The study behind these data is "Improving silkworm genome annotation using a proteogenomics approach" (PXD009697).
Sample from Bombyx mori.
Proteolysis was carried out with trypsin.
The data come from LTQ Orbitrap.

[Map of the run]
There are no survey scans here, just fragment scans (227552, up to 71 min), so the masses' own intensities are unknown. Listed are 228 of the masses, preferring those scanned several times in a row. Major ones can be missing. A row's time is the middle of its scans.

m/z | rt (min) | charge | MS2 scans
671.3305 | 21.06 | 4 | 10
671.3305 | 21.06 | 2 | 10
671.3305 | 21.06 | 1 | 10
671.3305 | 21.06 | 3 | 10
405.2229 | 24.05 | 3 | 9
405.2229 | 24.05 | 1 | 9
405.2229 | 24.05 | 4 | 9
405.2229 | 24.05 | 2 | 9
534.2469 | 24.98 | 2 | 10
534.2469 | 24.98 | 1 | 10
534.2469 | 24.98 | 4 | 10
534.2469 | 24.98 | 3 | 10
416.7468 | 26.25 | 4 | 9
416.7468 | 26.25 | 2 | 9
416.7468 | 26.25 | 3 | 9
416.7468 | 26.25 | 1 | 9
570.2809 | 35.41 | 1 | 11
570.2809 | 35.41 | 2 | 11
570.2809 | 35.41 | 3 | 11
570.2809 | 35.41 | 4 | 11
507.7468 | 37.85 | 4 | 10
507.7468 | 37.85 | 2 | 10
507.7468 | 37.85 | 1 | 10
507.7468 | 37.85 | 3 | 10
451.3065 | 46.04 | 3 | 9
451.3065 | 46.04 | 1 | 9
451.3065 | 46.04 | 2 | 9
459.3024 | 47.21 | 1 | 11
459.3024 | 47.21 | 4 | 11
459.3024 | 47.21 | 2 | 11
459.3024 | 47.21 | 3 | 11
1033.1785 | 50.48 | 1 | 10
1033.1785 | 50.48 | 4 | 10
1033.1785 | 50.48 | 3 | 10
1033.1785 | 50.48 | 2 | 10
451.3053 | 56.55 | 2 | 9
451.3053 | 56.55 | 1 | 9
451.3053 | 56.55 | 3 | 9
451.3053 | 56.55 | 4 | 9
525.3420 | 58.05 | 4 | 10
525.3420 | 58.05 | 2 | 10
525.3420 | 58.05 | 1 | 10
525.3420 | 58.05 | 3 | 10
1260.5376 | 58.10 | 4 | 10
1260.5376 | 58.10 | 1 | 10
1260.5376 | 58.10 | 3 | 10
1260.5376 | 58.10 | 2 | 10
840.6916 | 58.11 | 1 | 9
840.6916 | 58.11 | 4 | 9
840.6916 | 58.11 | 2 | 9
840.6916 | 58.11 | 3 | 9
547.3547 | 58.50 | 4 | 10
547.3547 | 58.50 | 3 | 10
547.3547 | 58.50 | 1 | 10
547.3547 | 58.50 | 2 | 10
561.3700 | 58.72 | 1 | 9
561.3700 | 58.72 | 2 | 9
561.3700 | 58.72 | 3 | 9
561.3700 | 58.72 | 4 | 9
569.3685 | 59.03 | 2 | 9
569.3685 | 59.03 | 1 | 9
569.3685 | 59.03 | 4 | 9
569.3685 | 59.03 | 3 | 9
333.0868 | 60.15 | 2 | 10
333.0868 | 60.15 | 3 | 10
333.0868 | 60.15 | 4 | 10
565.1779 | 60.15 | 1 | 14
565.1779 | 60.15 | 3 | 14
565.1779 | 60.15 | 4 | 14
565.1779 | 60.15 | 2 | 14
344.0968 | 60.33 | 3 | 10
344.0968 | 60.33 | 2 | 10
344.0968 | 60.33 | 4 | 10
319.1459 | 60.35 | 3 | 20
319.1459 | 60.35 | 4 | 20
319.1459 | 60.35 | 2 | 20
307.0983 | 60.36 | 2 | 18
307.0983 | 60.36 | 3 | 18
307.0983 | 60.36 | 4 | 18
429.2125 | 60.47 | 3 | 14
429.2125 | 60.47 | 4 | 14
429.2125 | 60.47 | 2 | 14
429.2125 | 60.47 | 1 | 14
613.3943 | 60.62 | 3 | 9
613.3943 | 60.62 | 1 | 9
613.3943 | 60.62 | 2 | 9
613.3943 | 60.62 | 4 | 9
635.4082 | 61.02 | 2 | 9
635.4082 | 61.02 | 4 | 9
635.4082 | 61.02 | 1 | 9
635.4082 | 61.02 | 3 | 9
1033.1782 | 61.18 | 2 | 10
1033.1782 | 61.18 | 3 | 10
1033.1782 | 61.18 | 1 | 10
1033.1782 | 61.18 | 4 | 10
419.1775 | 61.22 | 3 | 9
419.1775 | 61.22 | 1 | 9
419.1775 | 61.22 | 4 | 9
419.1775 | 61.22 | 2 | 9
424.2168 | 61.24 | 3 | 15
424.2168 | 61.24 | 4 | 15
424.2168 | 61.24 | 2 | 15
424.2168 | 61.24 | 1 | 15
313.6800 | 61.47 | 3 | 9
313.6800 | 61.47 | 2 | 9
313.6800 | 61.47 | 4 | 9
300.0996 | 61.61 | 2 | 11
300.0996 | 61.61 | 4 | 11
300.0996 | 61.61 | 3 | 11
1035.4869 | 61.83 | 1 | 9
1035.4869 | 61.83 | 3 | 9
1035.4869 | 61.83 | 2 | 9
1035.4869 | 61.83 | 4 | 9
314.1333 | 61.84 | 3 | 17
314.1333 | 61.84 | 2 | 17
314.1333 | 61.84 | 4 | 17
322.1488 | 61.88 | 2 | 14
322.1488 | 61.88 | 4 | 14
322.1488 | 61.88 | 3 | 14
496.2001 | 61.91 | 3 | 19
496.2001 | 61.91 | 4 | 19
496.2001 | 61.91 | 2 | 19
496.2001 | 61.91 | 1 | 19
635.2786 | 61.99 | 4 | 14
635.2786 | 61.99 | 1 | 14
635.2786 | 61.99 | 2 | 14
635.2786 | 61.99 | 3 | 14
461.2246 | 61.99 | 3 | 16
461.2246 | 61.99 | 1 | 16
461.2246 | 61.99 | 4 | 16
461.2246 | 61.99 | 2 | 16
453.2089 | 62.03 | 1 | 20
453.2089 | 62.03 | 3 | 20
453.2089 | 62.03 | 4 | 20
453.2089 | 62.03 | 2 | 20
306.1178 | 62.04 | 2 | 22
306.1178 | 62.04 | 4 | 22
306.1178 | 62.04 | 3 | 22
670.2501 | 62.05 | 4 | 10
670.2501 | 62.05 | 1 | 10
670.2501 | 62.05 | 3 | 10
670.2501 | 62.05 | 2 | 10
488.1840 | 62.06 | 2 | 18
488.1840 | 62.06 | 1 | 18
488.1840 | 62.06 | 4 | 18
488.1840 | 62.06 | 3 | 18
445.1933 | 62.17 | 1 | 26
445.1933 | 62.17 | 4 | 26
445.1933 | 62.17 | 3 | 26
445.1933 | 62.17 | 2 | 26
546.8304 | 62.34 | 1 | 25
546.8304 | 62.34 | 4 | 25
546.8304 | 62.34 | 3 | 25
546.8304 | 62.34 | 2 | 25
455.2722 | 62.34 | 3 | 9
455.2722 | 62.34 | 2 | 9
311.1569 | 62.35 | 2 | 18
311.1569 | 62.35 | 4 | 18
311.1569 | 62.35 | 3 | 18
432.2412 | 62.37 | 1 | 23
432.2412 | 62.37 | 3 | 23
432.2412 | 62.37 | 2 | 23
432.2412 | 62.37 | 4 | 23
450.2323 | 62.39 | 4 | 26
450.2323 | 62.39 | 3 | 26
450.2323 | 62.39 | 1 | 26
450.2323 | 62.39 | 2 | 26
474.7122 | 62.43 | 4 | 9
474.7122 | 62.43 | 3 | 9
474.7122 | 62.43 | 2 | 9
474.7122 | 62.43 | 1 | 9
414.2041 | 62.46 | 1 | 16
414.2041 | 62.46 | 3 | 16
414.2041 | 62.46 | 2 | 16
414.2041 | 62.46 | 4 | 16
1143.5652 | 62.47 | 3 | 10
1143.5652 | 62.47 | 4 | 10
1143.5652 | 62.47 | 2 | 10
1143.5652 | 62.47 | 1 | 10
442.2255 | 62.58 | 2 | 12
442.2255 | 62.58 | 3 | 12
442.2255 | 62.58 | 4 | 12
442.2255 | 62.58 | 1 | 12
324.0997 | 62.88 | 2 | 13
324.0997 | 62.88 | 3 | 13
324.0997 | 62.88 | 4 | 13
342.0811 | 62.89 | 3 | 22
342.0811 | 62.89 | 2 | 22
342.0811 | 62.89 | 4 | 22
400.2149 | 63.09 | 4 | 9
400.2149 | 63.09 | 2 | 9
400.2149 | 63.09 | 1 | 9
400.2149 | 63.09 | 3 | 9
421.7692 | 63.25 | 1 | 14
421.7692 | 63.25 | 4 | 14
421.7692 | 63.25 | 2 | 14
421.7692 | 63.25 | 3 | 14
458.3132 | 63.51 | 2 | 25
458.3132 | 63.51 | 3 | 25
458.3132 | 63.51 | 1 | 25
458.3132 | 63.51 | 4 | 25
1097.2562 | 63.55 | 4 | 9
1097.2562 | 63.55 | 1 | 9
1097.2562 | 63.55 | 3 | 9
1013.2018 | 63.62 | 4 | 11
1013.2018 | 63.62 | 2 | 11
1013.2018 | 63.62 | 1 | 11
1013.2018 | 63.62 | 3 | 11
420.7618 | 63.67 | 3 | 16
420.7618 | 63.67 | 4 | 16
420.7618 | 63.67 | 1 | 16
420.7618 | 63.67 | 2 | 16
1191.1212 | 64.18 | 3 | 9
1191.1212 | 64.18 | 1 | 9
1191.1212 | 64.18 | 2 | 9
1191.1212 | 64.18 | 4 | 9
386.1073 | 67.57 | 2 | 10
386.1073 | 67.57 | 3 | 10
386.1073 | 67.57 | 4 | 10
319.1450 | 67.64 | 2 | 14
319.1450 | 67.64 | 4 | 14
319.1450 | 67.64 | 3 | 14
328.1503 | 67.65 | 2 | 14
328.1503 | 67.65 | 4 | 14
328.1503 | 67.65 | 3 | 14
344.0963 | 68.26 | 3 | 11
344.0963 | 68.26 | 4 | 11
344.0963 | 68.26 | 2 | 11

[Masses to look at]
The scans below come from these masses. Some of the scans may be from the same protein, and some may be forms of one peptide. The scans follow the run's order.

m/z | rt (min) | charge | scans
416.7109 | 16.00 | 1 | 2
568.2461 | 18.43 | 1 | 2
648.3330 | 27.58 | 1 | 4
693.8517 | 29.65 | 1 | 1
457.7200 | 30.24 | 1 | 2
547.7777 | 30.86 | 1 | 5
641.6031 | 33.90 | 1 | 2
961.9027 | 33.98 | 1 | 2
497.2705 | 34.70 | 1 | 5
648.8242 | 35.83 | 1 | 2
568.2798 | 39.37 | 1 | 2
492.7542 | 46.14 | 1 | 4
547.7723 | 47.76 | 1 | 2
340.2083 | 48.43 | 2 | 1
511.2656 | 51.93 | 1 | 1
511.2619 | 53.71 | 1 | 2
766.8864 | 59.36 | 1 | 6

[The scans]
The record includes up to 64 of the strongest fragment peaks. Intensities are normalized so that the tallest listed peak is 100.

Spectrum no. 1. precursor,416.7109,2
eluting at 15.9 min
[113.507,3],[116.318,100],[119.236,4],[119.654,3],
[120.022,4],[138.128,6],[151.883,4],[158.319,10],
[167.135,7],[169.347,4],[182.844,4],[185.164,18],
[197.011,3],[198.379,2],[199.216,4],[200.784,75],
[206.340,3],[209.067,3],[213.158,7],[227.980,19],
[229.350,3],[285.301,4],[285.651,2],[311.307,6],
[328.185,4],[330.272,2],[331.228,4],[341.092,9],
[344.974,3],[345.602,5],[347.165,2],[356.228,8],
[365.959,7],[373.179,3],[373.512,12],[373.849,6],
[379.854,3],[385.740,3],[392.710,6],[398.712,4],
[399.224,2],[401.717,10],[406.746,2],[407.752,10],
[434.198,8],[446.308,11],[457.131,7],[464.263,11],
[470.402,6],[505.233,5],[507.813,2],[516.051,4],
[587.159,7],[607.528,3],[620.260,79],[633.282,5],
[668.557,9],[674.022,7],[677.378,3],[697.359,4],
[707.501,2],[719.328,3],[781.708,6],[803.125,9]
Identified fragments: [(347.165, "y3"), (434.198, "y4"), (505.233, "y5"), (620.260, "y6"), (719.328, "y7"), (213.158, "b2"), (328.185, "b3"), (399.224, "b4"), (185.164, "a2")]
Rank 1: IVDASGDR
Confidence in the match: 98%
Source protein: Low molecular mass lipoprotein 4 (LP4, Q00801) (or a close relative)

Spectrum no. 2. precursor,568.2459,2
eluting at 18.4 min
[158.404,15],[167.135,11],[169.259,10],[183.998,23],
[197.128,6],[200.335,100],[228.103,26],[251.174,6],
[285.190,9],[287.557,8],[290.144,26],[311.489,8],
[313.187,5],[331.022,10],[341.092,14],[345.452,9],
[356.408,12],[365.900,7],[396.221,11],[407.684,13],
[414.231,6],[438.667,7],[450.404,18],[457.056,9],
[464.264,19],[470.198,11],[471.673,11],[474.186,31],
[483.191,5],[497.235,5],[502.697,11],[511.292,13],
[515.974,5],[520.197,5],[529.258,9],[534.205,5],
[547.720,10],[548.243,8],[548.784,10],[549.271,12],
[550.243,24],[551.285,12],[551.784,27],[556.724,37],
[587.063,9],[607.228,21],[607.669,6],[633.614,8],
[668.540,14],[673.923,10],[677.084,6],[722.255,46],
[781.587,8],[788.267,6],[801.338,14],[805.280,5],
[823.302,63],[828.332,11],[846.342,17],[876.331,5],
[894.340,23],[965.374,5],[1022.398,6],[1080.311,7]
Identified fragments: [(290.144, "y2"), (520.197, "y4"), (607.228, "y5"), (722.255, "y6"), (823.302, "y7"), (894.340, "y8"), (965.374, "y9"), (483.191, "y9^2+"), (1022.398, "y10"), (313.187, "b4"), (414.231, "b5"), (529.258, "b6"), (846.342, "b9"), (876.331, "y8-H2O"), (438.667, "y8-H2O^2+"), (474.186, "y9-H2O^2+"), (502.697, "y10-H2O^2+"), (396.221, "b5-H2O"), (828.332, "b9-H2O"), (285.190, "a4")]
Rank 1: LGAATDSDN[+0.9840]DR
Confidence in the match: 99%
Source protein: 30K protein 8 (100146102, H9J4M4)

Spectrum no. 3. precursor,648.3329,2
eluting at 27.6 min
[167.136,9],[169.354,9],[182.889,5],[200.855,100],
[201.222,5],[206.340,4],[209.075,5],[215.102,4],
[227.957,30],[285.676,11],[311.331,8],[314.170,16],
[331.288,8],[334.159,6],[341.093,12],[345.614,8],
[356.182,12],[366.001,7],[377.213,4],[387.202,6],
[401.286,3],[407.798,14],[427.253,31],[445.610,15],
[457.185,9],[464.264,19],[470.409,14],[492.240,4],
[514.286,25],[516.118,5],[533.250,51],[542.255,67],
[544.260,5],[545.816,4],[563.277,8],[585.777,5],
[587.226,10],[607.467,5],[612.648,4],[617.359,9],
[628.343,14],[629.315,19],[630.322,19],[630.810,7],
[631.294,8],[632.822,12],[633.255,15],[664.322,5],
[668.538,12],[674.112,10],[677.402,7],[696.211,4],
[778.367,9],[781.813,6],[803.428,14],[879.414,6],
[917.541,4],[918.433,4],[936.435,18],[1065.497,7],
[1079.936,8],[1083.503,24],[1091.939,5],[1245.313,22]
Identified fragments: [(377.213, "y3"), (492.240, "y4"), (563.277, "y5"), (664.322, "y6"), (778.367, "y7"), (879.414, "y8"), (936.435, "y9"), (1083.503, "y10"), (542.255, "y10^2+"), (918.433, "y9-H2O"), (1065.497, "y10-H2O"), (533.250, "y10-H2O^2+")]
Rank 1: VIFGTNTADTTR
Confidence in the match: 99%
Source protein: Low molecular mass lipoprotein 4 (LP4, Q00801)

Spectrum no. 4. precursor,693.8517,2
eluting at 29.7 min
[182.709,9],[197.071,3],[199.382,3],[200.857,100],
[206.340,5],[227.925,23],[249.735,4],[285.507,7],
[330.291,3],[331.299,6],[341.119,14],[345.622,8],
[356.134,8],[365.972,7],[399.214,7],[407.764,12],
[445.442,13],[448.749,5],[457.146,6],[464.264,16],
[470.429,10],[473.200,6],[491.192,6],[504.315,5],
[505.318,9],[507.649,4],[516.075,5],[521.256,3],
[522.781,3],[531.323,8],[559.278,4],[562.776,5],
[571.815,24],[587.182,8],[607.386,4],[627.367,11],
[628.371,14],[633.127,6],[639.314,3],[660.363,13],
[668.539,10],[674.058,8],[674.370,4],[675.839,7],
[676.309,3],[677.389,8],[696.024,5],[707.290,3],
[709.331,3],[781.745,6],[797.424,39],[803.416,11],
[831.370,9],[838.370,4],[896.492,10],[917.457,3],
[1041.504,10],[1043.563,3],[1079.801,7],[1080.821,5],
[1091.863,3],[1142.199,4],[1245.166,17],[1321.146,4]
Identified fragments: [(531.323, "y5"), (660.363, "y6"), (797.424, "y7"), (399.214, "y7^2+"), (896.492, "y8"), (448.749, "y8^2+"), (1043.563, "y9"), (571.815, "y10^2+"), (473.200, "b4-H2O"), (709.331, "b6-H2O"), (838.370, "b7-H2O")]
Rank 1: EDVFVHQ[+0.9840]TAIAR
Confidence in the match: 99%
Source protein: Y-box protein (ybp, A2A246)

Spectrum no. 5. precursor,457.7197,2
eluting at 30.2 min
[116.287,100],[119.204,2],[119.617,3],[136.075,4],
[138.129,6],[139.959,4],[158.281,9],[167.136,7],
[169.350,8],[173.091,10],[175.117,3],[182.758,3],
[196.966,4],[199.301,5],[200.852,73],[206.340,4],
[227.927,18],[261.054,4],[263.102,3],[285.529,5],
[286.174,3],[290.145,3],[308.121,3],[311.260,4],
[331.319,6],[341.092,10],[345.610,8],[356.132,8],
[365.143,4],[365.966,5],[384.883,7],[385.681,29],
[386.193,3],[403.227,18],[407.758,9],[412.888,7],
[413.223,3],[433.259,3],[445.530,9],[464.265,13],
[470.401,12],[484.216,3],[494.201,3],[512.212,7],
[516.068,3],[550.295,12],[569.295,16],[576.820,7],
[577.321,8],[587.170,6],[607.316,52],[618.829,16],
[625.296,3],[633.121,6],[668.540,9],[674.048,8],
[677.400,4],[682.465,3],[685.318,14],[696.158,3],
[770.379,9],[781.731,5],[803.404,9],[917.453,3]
Identified fragments: [(175.117, "y1"), (290.145, "y2"), (403.227, "y3"), (550.295, "y4"), (607.316, "y5"), (770.379, "y6"), (308.121, "b3"), (365.143, "b4"), (512.212, "b5"), (625.296, "b6"), (494.201, "b5-H2O"), (484.216, "a5"), (136.075, "Y immonium")]
Rank 1: SGYGFIN[+0.9840]R
Confidence in the match: 99%
Source protein: Y-box protein (ybp, A2A246)

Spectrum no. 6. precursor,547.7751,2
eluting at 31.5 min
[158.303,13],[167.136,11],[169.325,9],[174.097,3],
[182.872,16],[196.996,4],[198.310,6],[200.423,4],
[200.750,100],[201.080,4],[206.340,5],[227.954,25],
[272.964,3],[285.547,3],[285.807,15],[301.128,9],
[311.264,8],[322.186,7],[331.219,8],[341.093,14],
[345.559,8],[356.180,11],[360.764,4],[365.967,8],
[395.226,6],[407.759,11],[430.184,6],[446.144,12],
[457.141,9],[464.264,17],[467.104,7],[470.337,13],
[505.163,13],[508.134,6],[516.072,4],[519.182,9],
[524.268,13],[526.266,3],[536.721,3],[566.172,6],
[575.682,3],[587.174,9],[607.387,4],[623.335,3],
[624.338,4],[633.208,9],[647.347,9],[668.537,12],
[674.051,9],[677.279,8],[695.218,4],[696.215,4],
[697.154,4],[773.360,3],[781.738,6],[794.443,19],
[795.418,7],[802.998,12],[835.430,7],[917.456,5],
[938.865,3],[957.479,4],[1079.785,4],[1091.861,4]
Identified fragments: [(322.186, "y2"), (647.347, "y5"), (957.479, "y7"), (301.128, "b2"), (773.360, "b6"), (430.184, "b3-H2O")]
Rank 1: HYFPVQ[+0.9840]FR
Confidence in the match: 55%
Also possible: something else (prob. 45%)
Source protein: 30K protein 8 (100146102, H9J4M4), if the peptide is right

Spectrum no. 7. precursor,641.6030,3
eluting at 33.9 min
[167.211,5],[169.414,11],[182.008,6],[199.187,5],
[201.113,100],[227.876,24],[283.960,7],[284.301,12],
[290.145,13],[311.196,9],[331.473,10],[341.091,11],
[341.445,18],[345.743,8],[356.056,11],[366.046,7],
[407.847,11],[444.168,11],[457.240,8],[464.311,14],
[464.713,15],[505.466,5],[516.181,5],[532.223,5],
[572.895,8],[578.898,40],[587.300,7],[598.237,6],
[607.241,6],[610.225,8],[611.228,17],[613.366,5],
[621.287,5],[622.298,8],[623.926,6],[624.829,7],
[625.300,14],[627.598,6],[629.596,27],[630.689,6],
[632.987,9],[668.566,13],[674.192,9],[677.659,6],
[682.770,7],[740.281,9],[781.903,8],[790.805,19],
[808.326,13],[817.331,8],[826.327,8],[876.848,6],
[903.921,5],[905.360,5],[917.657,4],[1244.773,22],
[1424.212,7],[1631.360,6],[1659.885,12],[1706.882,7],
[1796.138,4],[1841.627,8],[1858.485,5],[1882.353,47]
Identified fragments: [(290.145, "y2"), (532.223, "y9^2+"), (682.770, "y12^2+"), (740.281, "y13^2+"), (790.805, "y14^2+"), (826.327, "y15^2+"), (876.848, "y16^2+"), (905.360, "y17^2+"), (817.331, "b16^2+"), (607.241, "y5-H2O"), (808.326, "b16-H2O^2+")]
Rank 1: LGTATDGEN[+0.9840]DHSVYGDDR
Confidence in the match: 85%
Also possible: something else (prob. 15%)
Source protein: 30K protein 8 (100146102, H9J4M4)

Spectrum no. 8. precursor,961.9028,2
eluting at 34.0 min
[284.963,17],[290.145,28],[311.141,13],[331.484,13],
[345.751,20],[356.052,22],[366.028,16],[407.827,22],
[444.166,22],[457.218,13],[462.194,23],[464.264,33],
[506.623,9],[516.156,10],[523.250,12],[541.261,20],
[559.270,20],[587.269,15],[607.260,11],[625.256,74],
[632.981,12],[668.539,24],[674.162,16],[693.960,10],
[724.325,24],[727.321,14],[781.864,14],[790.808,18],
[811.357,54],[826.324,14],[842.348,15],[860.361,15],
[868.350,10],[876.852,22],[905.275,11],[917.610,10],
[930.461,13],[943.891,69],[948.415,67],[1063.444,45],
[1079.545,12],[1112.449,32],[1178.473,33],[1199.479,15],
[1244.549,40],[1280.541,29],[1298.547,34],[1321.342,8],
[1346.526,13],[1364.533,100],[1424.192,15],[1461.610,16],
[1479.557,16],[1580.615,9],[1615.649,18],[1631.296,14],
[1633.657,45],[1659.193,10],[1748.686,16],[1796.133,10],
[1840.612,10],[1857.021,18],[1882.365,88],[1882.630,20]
Same neutral mass as scan 7, in a different charge state and at about the same time. Recurring here: scan 7's y2, y14^2+, y15^2+ and y16^2+.
Identified fragments: [(290.145, "y2"), (462.194, "y4"), (625.256, "y5"), (724.325, "y6"), (811.357, "y7"), (948.415, "y8"), (1063.444, "y9"), (1178.473, "y10"), (1364.533, "y12"), (1479.557, "y13"), (1580.615, "y14"), (790.808, "y14^2+"), (826.324, "y15^2+"), (876.852, "y16^2+"), (559.270, "b6"), (860.361, "b9"), (1112.449, "b11"), (1199.479, "b12"), (1298.547, "b13"), (1461.610, "b14"), (1633.657, "b16"), (1748.686, "b17"), (1346.526, "y12-H2O"), (541.261, "b6-H2O"), (727.321, "b8-H2O"), (842.348, "b9-H2O"), (1280.541, "b13-H2O"), (1615.649, "b16-H2O")]
Rank 1: LGTATDGEN[+0.9840]DHSVYGDDR
Confidence in the match: 99%
Source protein: 30K protein 8 (100146102, H9J4M4)

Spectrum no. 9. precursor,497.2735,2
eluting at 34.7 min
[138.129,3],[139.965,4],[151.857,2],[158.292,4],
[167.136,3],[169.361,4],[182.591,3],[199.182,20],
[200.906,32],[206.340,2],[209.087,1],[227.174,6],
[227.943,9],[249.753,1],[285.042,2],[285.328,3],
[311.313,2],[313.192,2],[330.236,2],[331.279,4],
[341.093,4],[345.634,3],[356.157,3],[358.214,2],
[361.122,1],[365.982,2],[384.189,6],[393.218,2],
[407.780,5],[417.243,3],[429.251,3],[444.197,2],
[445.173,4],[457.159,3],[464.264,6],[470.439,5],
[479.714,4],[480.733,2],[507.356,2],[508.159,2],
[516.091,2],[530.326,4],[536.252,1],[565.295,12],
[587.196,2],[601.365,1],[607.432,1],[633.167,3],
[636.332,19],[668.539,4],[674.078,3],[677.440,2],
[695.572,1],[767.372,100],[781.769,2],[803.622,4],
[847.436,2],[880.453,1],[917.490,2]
Identified fragments: [(565.295, "y5"), (636.332, "y6"), (767.372, "y7"), (384.189, "y7^2+"), (880.453, "y8"), (227.174, "b2"), (358.214, "b3"), (429.251, "b4"), (847.436, "b8"), (199.182, "a2")]
Rank 1: LIMAGN[+0.9840]FVK
Confidence in the match: 90%
Source protein: Low molecular mass lipoprotein 4 (LP4, Q00801) (or a close relative)

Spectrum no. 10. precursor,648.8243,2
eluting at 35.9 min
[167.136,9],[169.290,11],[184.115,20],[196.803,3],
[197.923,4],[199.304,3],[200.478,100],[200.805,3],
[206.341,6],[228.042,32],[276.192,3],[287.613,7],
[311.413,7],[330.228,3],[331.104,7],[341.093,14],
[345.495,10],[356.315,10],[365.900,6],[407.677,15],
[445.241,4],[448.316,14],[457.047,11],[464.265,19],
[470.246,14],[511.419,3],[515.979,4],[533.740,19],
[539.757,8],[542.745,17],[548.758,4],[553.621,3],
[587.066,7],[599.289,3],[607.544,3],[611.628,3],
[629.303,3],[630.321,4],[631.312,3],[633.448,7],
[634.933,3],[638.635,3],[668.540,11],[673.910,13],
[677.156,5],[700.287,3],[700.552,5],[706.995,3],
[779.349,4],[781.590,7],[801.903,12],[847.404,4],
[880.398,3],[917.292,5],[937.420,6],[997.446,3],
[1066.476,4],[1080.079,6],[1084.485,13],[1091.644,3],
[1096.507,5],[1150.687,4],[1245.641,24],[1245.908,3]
Against scan 3, this peptide measures about 0.98 Da heavier. Shifted by that mass, divided by the ion's charge: that scan's y7 to 779.349, y8 to 880.398, y9 to 937.420, y10 to 1084.485, y10^2+ to 542.745.
Identified fragments: [(779.349, "y7"), (880.398, "y8"), (937.420, "y9"), (1084.485, "y10"), (542.745, "y10^2+"), (599.289, "y11^2+"), (1066.476, "y10-H2O"), (533.740, "y10-H2O^2+")]
Rank 1: VIFGTN[+0.9840]TADTTR
Confidence in the match: 75%
Also possible: something else (prob. 25%)
Source protein: Low molecular mass lipoprotein 4 (LP4, Q00801), if the peptide is right

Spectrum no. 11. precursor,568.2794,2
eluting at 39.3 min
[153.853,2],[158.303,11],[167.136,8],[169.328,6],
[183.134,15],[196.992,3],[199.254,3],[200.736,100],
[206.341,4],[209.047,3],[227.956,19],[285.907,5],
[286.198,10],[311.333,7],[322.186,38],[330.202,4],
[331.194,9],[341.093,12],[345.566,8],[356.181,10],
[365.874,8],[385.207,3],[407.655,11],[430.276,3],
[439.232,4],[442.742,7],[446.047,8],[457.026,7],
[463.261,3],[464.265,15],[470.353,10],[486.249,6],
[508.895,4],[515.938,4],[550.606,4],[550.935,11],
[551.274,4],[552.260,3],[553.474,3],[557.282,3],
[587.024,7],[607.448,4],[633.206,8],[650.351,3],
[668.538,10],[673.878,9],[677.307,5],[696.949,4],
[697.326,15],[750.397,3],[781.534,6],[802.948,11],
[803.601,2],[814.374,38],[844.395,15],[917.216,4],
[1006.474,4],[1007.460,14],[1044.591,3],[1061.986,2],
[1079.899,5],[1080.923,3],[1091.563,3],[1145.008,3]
Identified fragments: [(322.186, "y2"), (697.326, "y5"), (844.395, "y6"), (1007.460, "y7"), (439.232, "b3"), (814.374, "b6")]
Rank 1: KYFPYN[+0.9840]FR
Confidence in the match: 98%
Source protein: Low molecular mass lipoprotein 4 (LP4, Q00801) (or a close relative)

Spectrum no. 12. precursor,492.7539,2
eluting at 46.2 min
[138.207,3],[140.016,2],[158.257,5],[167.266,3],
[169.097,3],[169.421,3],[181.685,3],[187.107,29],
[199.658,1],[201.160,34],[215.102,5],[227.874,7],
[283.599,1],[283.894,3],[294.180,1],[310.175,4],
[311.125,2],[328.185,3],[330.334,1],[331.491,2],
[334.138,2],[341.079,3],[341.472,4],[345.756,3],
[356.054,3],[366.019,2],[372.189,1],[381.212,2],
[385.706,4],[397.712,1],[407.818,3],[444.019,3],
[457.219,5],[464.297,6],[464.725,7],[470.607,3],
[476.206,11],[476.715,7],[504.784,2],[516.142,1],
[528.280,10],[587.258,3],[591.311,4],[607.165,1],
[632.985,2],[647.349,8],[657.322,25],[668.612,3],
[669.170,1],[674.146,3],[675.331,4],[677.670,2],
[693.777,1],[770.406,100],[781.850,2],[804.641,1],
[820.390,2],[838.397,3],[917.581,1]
Identified fragments: [(310.175, "y2"), (381.212, "y3"), (528.280, "y4"), (657.322, "y5"), (770.406, "y6"), (385.706, "y6^2+"), (215.102, "b2"), (328.185, "b3"), (675.331, "b6"), (838.397, "b7"), (820.390, "b7-H2O"), (187.107, "a2")]
Rank 1: N[+0.9840]VLEFAYK
Confidence in the match: 98%
Source protein: 30K protein 8 (100146102, H9J4M4)

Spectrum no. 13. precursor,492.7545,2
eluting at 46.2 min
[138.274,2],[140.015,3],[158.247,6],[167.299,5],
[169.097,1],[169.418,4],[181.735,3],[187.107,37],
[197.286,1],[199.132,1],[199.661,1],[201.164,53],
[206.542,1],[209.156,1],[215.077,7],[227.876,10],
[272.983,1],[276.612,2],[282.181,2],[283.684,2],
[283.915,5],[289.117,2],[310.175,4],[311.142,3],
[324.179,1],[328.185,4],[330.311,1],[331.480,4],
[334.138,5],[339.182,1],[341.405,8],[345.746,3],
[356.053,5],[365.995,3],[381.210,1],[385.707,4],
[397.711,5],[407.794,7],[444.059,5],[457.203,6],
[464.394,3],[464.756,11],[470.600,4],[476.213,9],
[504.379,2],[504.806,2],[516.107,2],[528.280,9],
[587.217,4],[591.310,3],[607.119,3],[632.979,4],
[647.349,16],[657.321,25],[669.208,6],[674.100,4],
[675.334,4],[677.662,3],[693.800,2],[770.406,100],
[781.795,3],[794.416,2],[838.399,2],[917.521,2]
Same precursor as scan 12 and at about the same time. The peaks in common include that scan's b6, b7, y2, y3, y4, y5, y6 and y6^2+.
Identified fragments: [(310.175, "y2"), (381.210, "y3"), (528.280, "y4"), (657.321, "y5"), (770.406, "y6"), (385.707, "y6^2+"), (328.185, "b3"), (675.334, "b6"), (838.399, "b7"), (187.107, "a2")]
Rank 1: N[+0.9840]VLEFAYK
Confidence in the match: 98%
Source protein: 30K protein 8 (100146102, H9J4M4)

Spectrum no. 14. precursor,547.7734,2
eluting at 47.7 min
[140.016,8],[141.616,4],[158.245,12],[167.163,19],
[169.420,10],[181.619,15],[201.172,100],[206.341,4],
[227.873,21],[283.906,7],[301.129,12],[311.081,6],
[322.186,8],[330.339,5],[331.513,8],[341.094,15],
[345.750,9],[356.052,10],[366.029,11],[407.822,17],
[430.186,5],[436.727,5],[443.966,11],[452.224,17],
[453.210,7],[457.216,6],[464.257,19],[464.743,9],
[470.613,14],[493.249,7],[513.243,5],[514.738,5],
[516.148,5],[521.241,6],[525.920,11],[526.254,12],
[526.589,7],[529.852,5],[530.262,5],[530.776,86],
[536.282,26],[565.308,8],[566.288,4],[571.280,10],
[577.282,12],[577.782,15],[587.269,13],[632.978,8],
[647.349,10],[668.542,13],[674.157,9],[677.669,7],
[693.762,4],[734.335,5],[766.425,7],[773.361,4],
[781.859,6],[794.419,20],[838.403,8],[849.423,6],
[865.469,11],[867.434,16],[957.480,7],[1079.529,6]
Identified fragments: [(322.186, "y2"), (647.349, "y5"), (794.419, "y6"), (957.480, "y7"), (301.129, "b2"), (773.361, "b6"), (430.186, "b3-H2O")]
Rank 1: HYFPVQ[+0.9840]FR
Confidence in the match: 70%
Also possible: something else (prob. 30%)
Source protein: 30K protein 8 (100146102, H9J4M4), if the peptide is right

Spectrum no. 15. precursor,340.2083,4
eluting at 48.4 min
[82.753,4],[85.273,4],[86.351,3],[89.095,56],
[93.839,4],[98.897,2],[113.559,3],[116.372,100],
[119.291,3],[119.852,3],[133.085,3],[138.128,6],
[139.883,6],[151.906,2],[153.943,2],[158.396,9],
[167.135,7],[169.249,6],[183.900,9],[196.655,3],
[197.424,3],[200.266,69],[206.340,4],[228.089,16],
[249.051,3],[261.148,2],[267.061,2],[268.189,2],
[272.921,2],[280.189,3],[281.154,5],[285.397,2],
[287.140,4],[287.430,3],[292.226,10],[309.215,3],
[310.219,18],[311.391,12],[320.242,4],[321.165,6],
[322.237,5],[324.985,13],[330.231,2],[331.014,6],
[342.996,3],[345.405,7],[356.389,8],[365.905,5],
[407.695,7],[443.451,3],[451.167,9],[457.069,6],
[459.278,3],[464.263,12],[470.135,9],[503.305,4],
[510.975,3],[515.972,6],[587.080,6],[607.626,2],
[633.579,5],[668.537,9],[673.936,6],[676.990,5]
Identified fragments: none made
Rank 1: unidentified

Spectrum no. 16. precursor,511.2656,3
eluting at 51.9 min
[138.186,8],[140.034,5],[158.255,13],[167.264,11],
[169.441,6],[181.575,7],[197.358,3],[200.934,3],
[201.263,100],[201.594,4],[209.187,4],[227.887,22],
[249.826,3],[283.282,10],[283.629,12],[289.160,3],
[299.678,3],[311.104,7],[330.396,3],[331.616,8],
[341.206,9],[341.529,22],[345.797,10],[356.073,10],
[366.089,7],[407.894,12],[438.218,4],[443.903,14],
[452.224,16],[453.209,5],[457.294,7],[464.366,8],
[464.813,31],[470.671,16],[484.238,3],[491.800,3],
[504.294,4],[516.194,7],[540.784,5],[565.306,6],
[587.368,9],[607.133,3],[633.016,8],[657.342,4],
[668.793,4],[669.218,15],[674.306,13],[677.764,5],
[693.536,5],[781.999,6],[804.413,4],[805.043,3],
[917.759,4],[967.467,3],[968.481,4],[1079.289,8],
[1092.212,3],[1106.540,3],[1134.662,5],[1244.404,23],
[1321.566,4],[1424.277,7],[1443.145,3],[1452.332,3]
Identified fragments: [(289.160, "y2"), (452.224, "y3"), (565.306, "y4"), (438.218, "y6^2+"), (657.342, "b6"), (804.413, "b7"), (967.467, "b8")]
Rank 1: LDSQ[+0.9840]VLFYIYNR
Confidence in the match: 45%
Also possible: something else (prob. 55%)
Source protein: 30K protein 8 (100146102, H9J4M4), if the peptide is right

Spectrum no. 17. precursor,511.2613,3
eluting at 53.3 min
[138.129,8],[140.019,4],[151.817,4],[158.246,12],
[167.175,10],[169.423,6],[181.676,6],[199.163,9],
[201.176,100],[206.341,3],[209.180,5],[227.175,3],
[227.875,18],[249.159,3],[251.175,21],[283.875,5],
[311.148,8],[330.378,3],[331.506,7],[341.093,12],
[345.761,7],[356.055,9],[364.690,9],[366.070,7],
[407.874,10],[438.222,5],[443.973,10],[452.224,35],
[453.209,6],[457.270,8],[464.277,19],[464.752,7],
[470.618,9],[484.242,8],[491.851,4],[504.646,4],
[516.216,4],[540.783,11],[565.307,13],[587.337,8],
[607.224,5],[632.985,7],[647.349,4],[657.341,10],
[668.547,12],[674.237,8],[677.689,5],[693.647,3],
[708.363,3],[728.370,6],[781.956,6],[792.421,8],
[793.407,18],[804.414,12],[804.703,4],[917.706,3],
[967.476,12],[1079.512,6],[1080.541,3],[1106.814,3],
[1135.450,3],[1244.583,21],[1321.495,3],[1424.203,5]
Identified fragments: [(452.224, "y3"), (565.307, "y4"), (728.370, "y5"), (364.690, "y5^2+"), (438.222, "y6^2+"), (657.341, "b6"), (804.414, "b7"), (967.476, "b8")]
Rank 1: LDSQ[+0.9840]VLFYIYNR
Confidence in the match: 35%
Also possible: something else (prob. 65%)
Source protein: 30K protein 8 (100146102, H9J4M4), if the peptide is right

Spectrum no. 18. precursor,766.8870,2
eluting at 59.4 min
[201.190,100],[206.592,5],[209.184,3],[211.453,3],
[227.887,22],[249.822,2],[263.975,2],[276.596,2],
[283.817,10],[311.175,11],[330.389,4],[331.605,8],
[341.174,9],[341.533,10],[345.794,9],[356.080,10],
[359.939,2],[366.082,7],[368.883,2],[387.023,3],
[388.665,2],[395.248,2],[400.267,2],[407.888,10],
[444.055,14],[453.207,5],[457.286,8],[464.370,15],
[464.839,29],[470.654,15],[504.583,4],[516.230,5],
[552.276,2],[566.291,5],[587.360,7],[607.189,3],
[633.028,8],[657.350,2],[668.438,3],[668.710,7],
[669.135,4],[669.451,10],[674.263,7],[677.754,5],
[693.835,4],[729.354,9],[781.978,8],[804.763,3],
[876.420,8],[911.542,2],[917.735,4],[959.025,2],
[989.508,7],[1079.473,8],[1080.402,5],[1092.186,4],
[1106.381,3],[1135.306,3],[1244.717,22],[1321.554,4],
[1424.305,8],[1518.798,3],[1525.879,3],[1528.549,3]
Identified fragments: [(453.207, "y3"), (566.291, "y4"), (729.354, "y5"), (876.420, "y6"), (989.508, "y7")]
Rank 1: LDSQ[+0.9840]VLFYIYN[+0.9840]R
Confidence in the match: 50%
Also possible: LDSQVLFYIYN[+0.9840]R picked at isotope +1 (prob. 20%); something else (prob. 30%)
Source protein: 30K protein 8 (100146102, H9J4M4), if the peptide is right

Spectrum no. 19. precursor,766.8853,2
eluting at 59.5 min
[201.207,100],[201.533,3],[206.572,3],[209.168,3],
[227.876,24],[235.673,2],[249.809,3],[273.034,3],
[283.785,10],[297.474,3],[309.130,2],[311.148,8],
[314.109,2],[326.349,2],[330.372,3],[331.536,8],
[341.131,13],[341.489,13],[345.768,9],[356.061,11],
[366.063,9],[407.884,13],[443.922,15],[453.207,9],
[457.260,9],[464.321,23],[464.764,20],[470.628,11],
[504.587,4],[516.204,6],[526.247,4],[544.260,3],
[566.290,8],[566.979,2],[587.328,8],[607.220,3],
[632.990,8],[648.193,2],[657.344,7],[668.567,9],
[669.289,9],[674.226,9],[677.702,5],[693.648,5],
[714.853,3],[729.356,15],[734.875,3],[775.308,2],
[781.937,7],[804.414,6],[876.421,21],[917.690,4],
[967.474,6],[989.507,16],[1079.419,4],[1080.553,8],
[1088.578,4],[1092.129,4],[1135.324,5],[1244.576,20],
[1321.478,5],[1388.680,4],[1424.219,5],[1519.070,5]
Identified fragments: [(453.207, "y3"), (566.290, "y4"), (729.356, "y5"), (876.421, "y6"), (989.507, "y7"), (1088.578, "y8"), (544.260, "b5"), (657.344, "b6"), (804.414, "b7"), (967.474, "b8"), (1080.553, "b9"), (526.247, "b5-H2O")]
Rank 1: LDSQ[+0.9840]VLFYIYN[+0.9840]R
Confidence in the match: 90%
Source protein: 30K protein 8 (100146102, H9J4M4)

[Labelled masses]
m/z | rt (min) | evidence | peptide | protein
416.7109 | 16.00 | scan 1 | IVDASGDR | LP4 (or a close relative)
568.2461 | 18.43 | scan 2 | LGAATDSDN[+0.9840]DR | 30K protein 8 (H9J4M4)
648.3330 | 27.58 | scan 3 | VIFGTNTADTTR | LP4
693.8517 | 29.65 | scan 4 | EDVFVHQ[+0.9840]TAIAR | ybp
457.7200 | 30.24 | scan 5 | SGYGFIN[+0.9840]R | ybp
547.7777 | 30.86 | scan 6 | HYFPVQ[+0.9840]FR (uncertain) | 30K protein 8 (H9J4M4), if the peptide is right
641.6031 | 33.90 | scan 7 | LGTATDGEN[+0.9840]DHSVYGDDR | 30K protein 8 (H9J4M4)
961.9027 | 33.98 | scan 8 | LGTATDGEN[+0.9840]DHSVYGDDR | 30K protein 8 (H9J4M4)
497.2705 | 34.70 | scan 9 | LIMAGN[+0.9840]FVK | LP4 (or a close relative)
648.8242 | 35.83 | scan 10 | VIFGTN[+0.9840]TADTTR (uncertain) | LP4, if the peptide is right
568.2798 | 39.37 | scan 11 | KYFPYN[+0.9840]FR | LP4 (or a close relative)
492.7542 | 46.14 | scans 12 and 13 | N[+0.9840]VLEFAYK | 30K protein 8 (H9J4M4)
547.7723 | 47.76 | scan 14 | HYFPVQ[+0.9840]FR (uncertain) | 30K protein 8 (H9J4M4), if the peptide is right
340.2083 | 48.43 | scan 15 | unassigned | -
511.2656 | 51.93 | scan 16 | LDSQ[+0.9840]VLFYIYNR (only a guess) | 30K protein 8 (H9J4M4), if the peptide is right
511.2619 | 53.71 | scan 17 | LDSQ[+0.9840]VLFYIYNR (only a guess) | 30K protein 8 (H9J4M4), if the peptide is right
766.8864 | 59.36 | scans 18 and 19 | LDSQ[+0.9840]VLFYIYN[+0.9840]R | 30K protein 8 (H9J4M4)

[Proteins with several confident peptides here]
- Scans 1, 3, 9 and 11: 4 peptides of Low molecular mass lipoprotein 4 (LP4, Q00801). These scans cover residues 98-114, 190-201 and 233-240 of its 263 residues. 3 of the peptides could also come from a close relative. Scan 10 may belong here too.
- Scans 2, 7, 8, 12, 13 and 19: 4 peptides of 30K protein 8 (100146102, H9J4M4). These scans cover residues 78-85, 125-135, 177-194 and 209-220 of its 262 residues. Scans 6, 14, 16, 17 and 18 may belong here too.
- Scans 4 and 5: 2 peptides of Y-box protein (ybp, A2A246). These scans cover residues 49-56 and 61-72 of its 272 residues.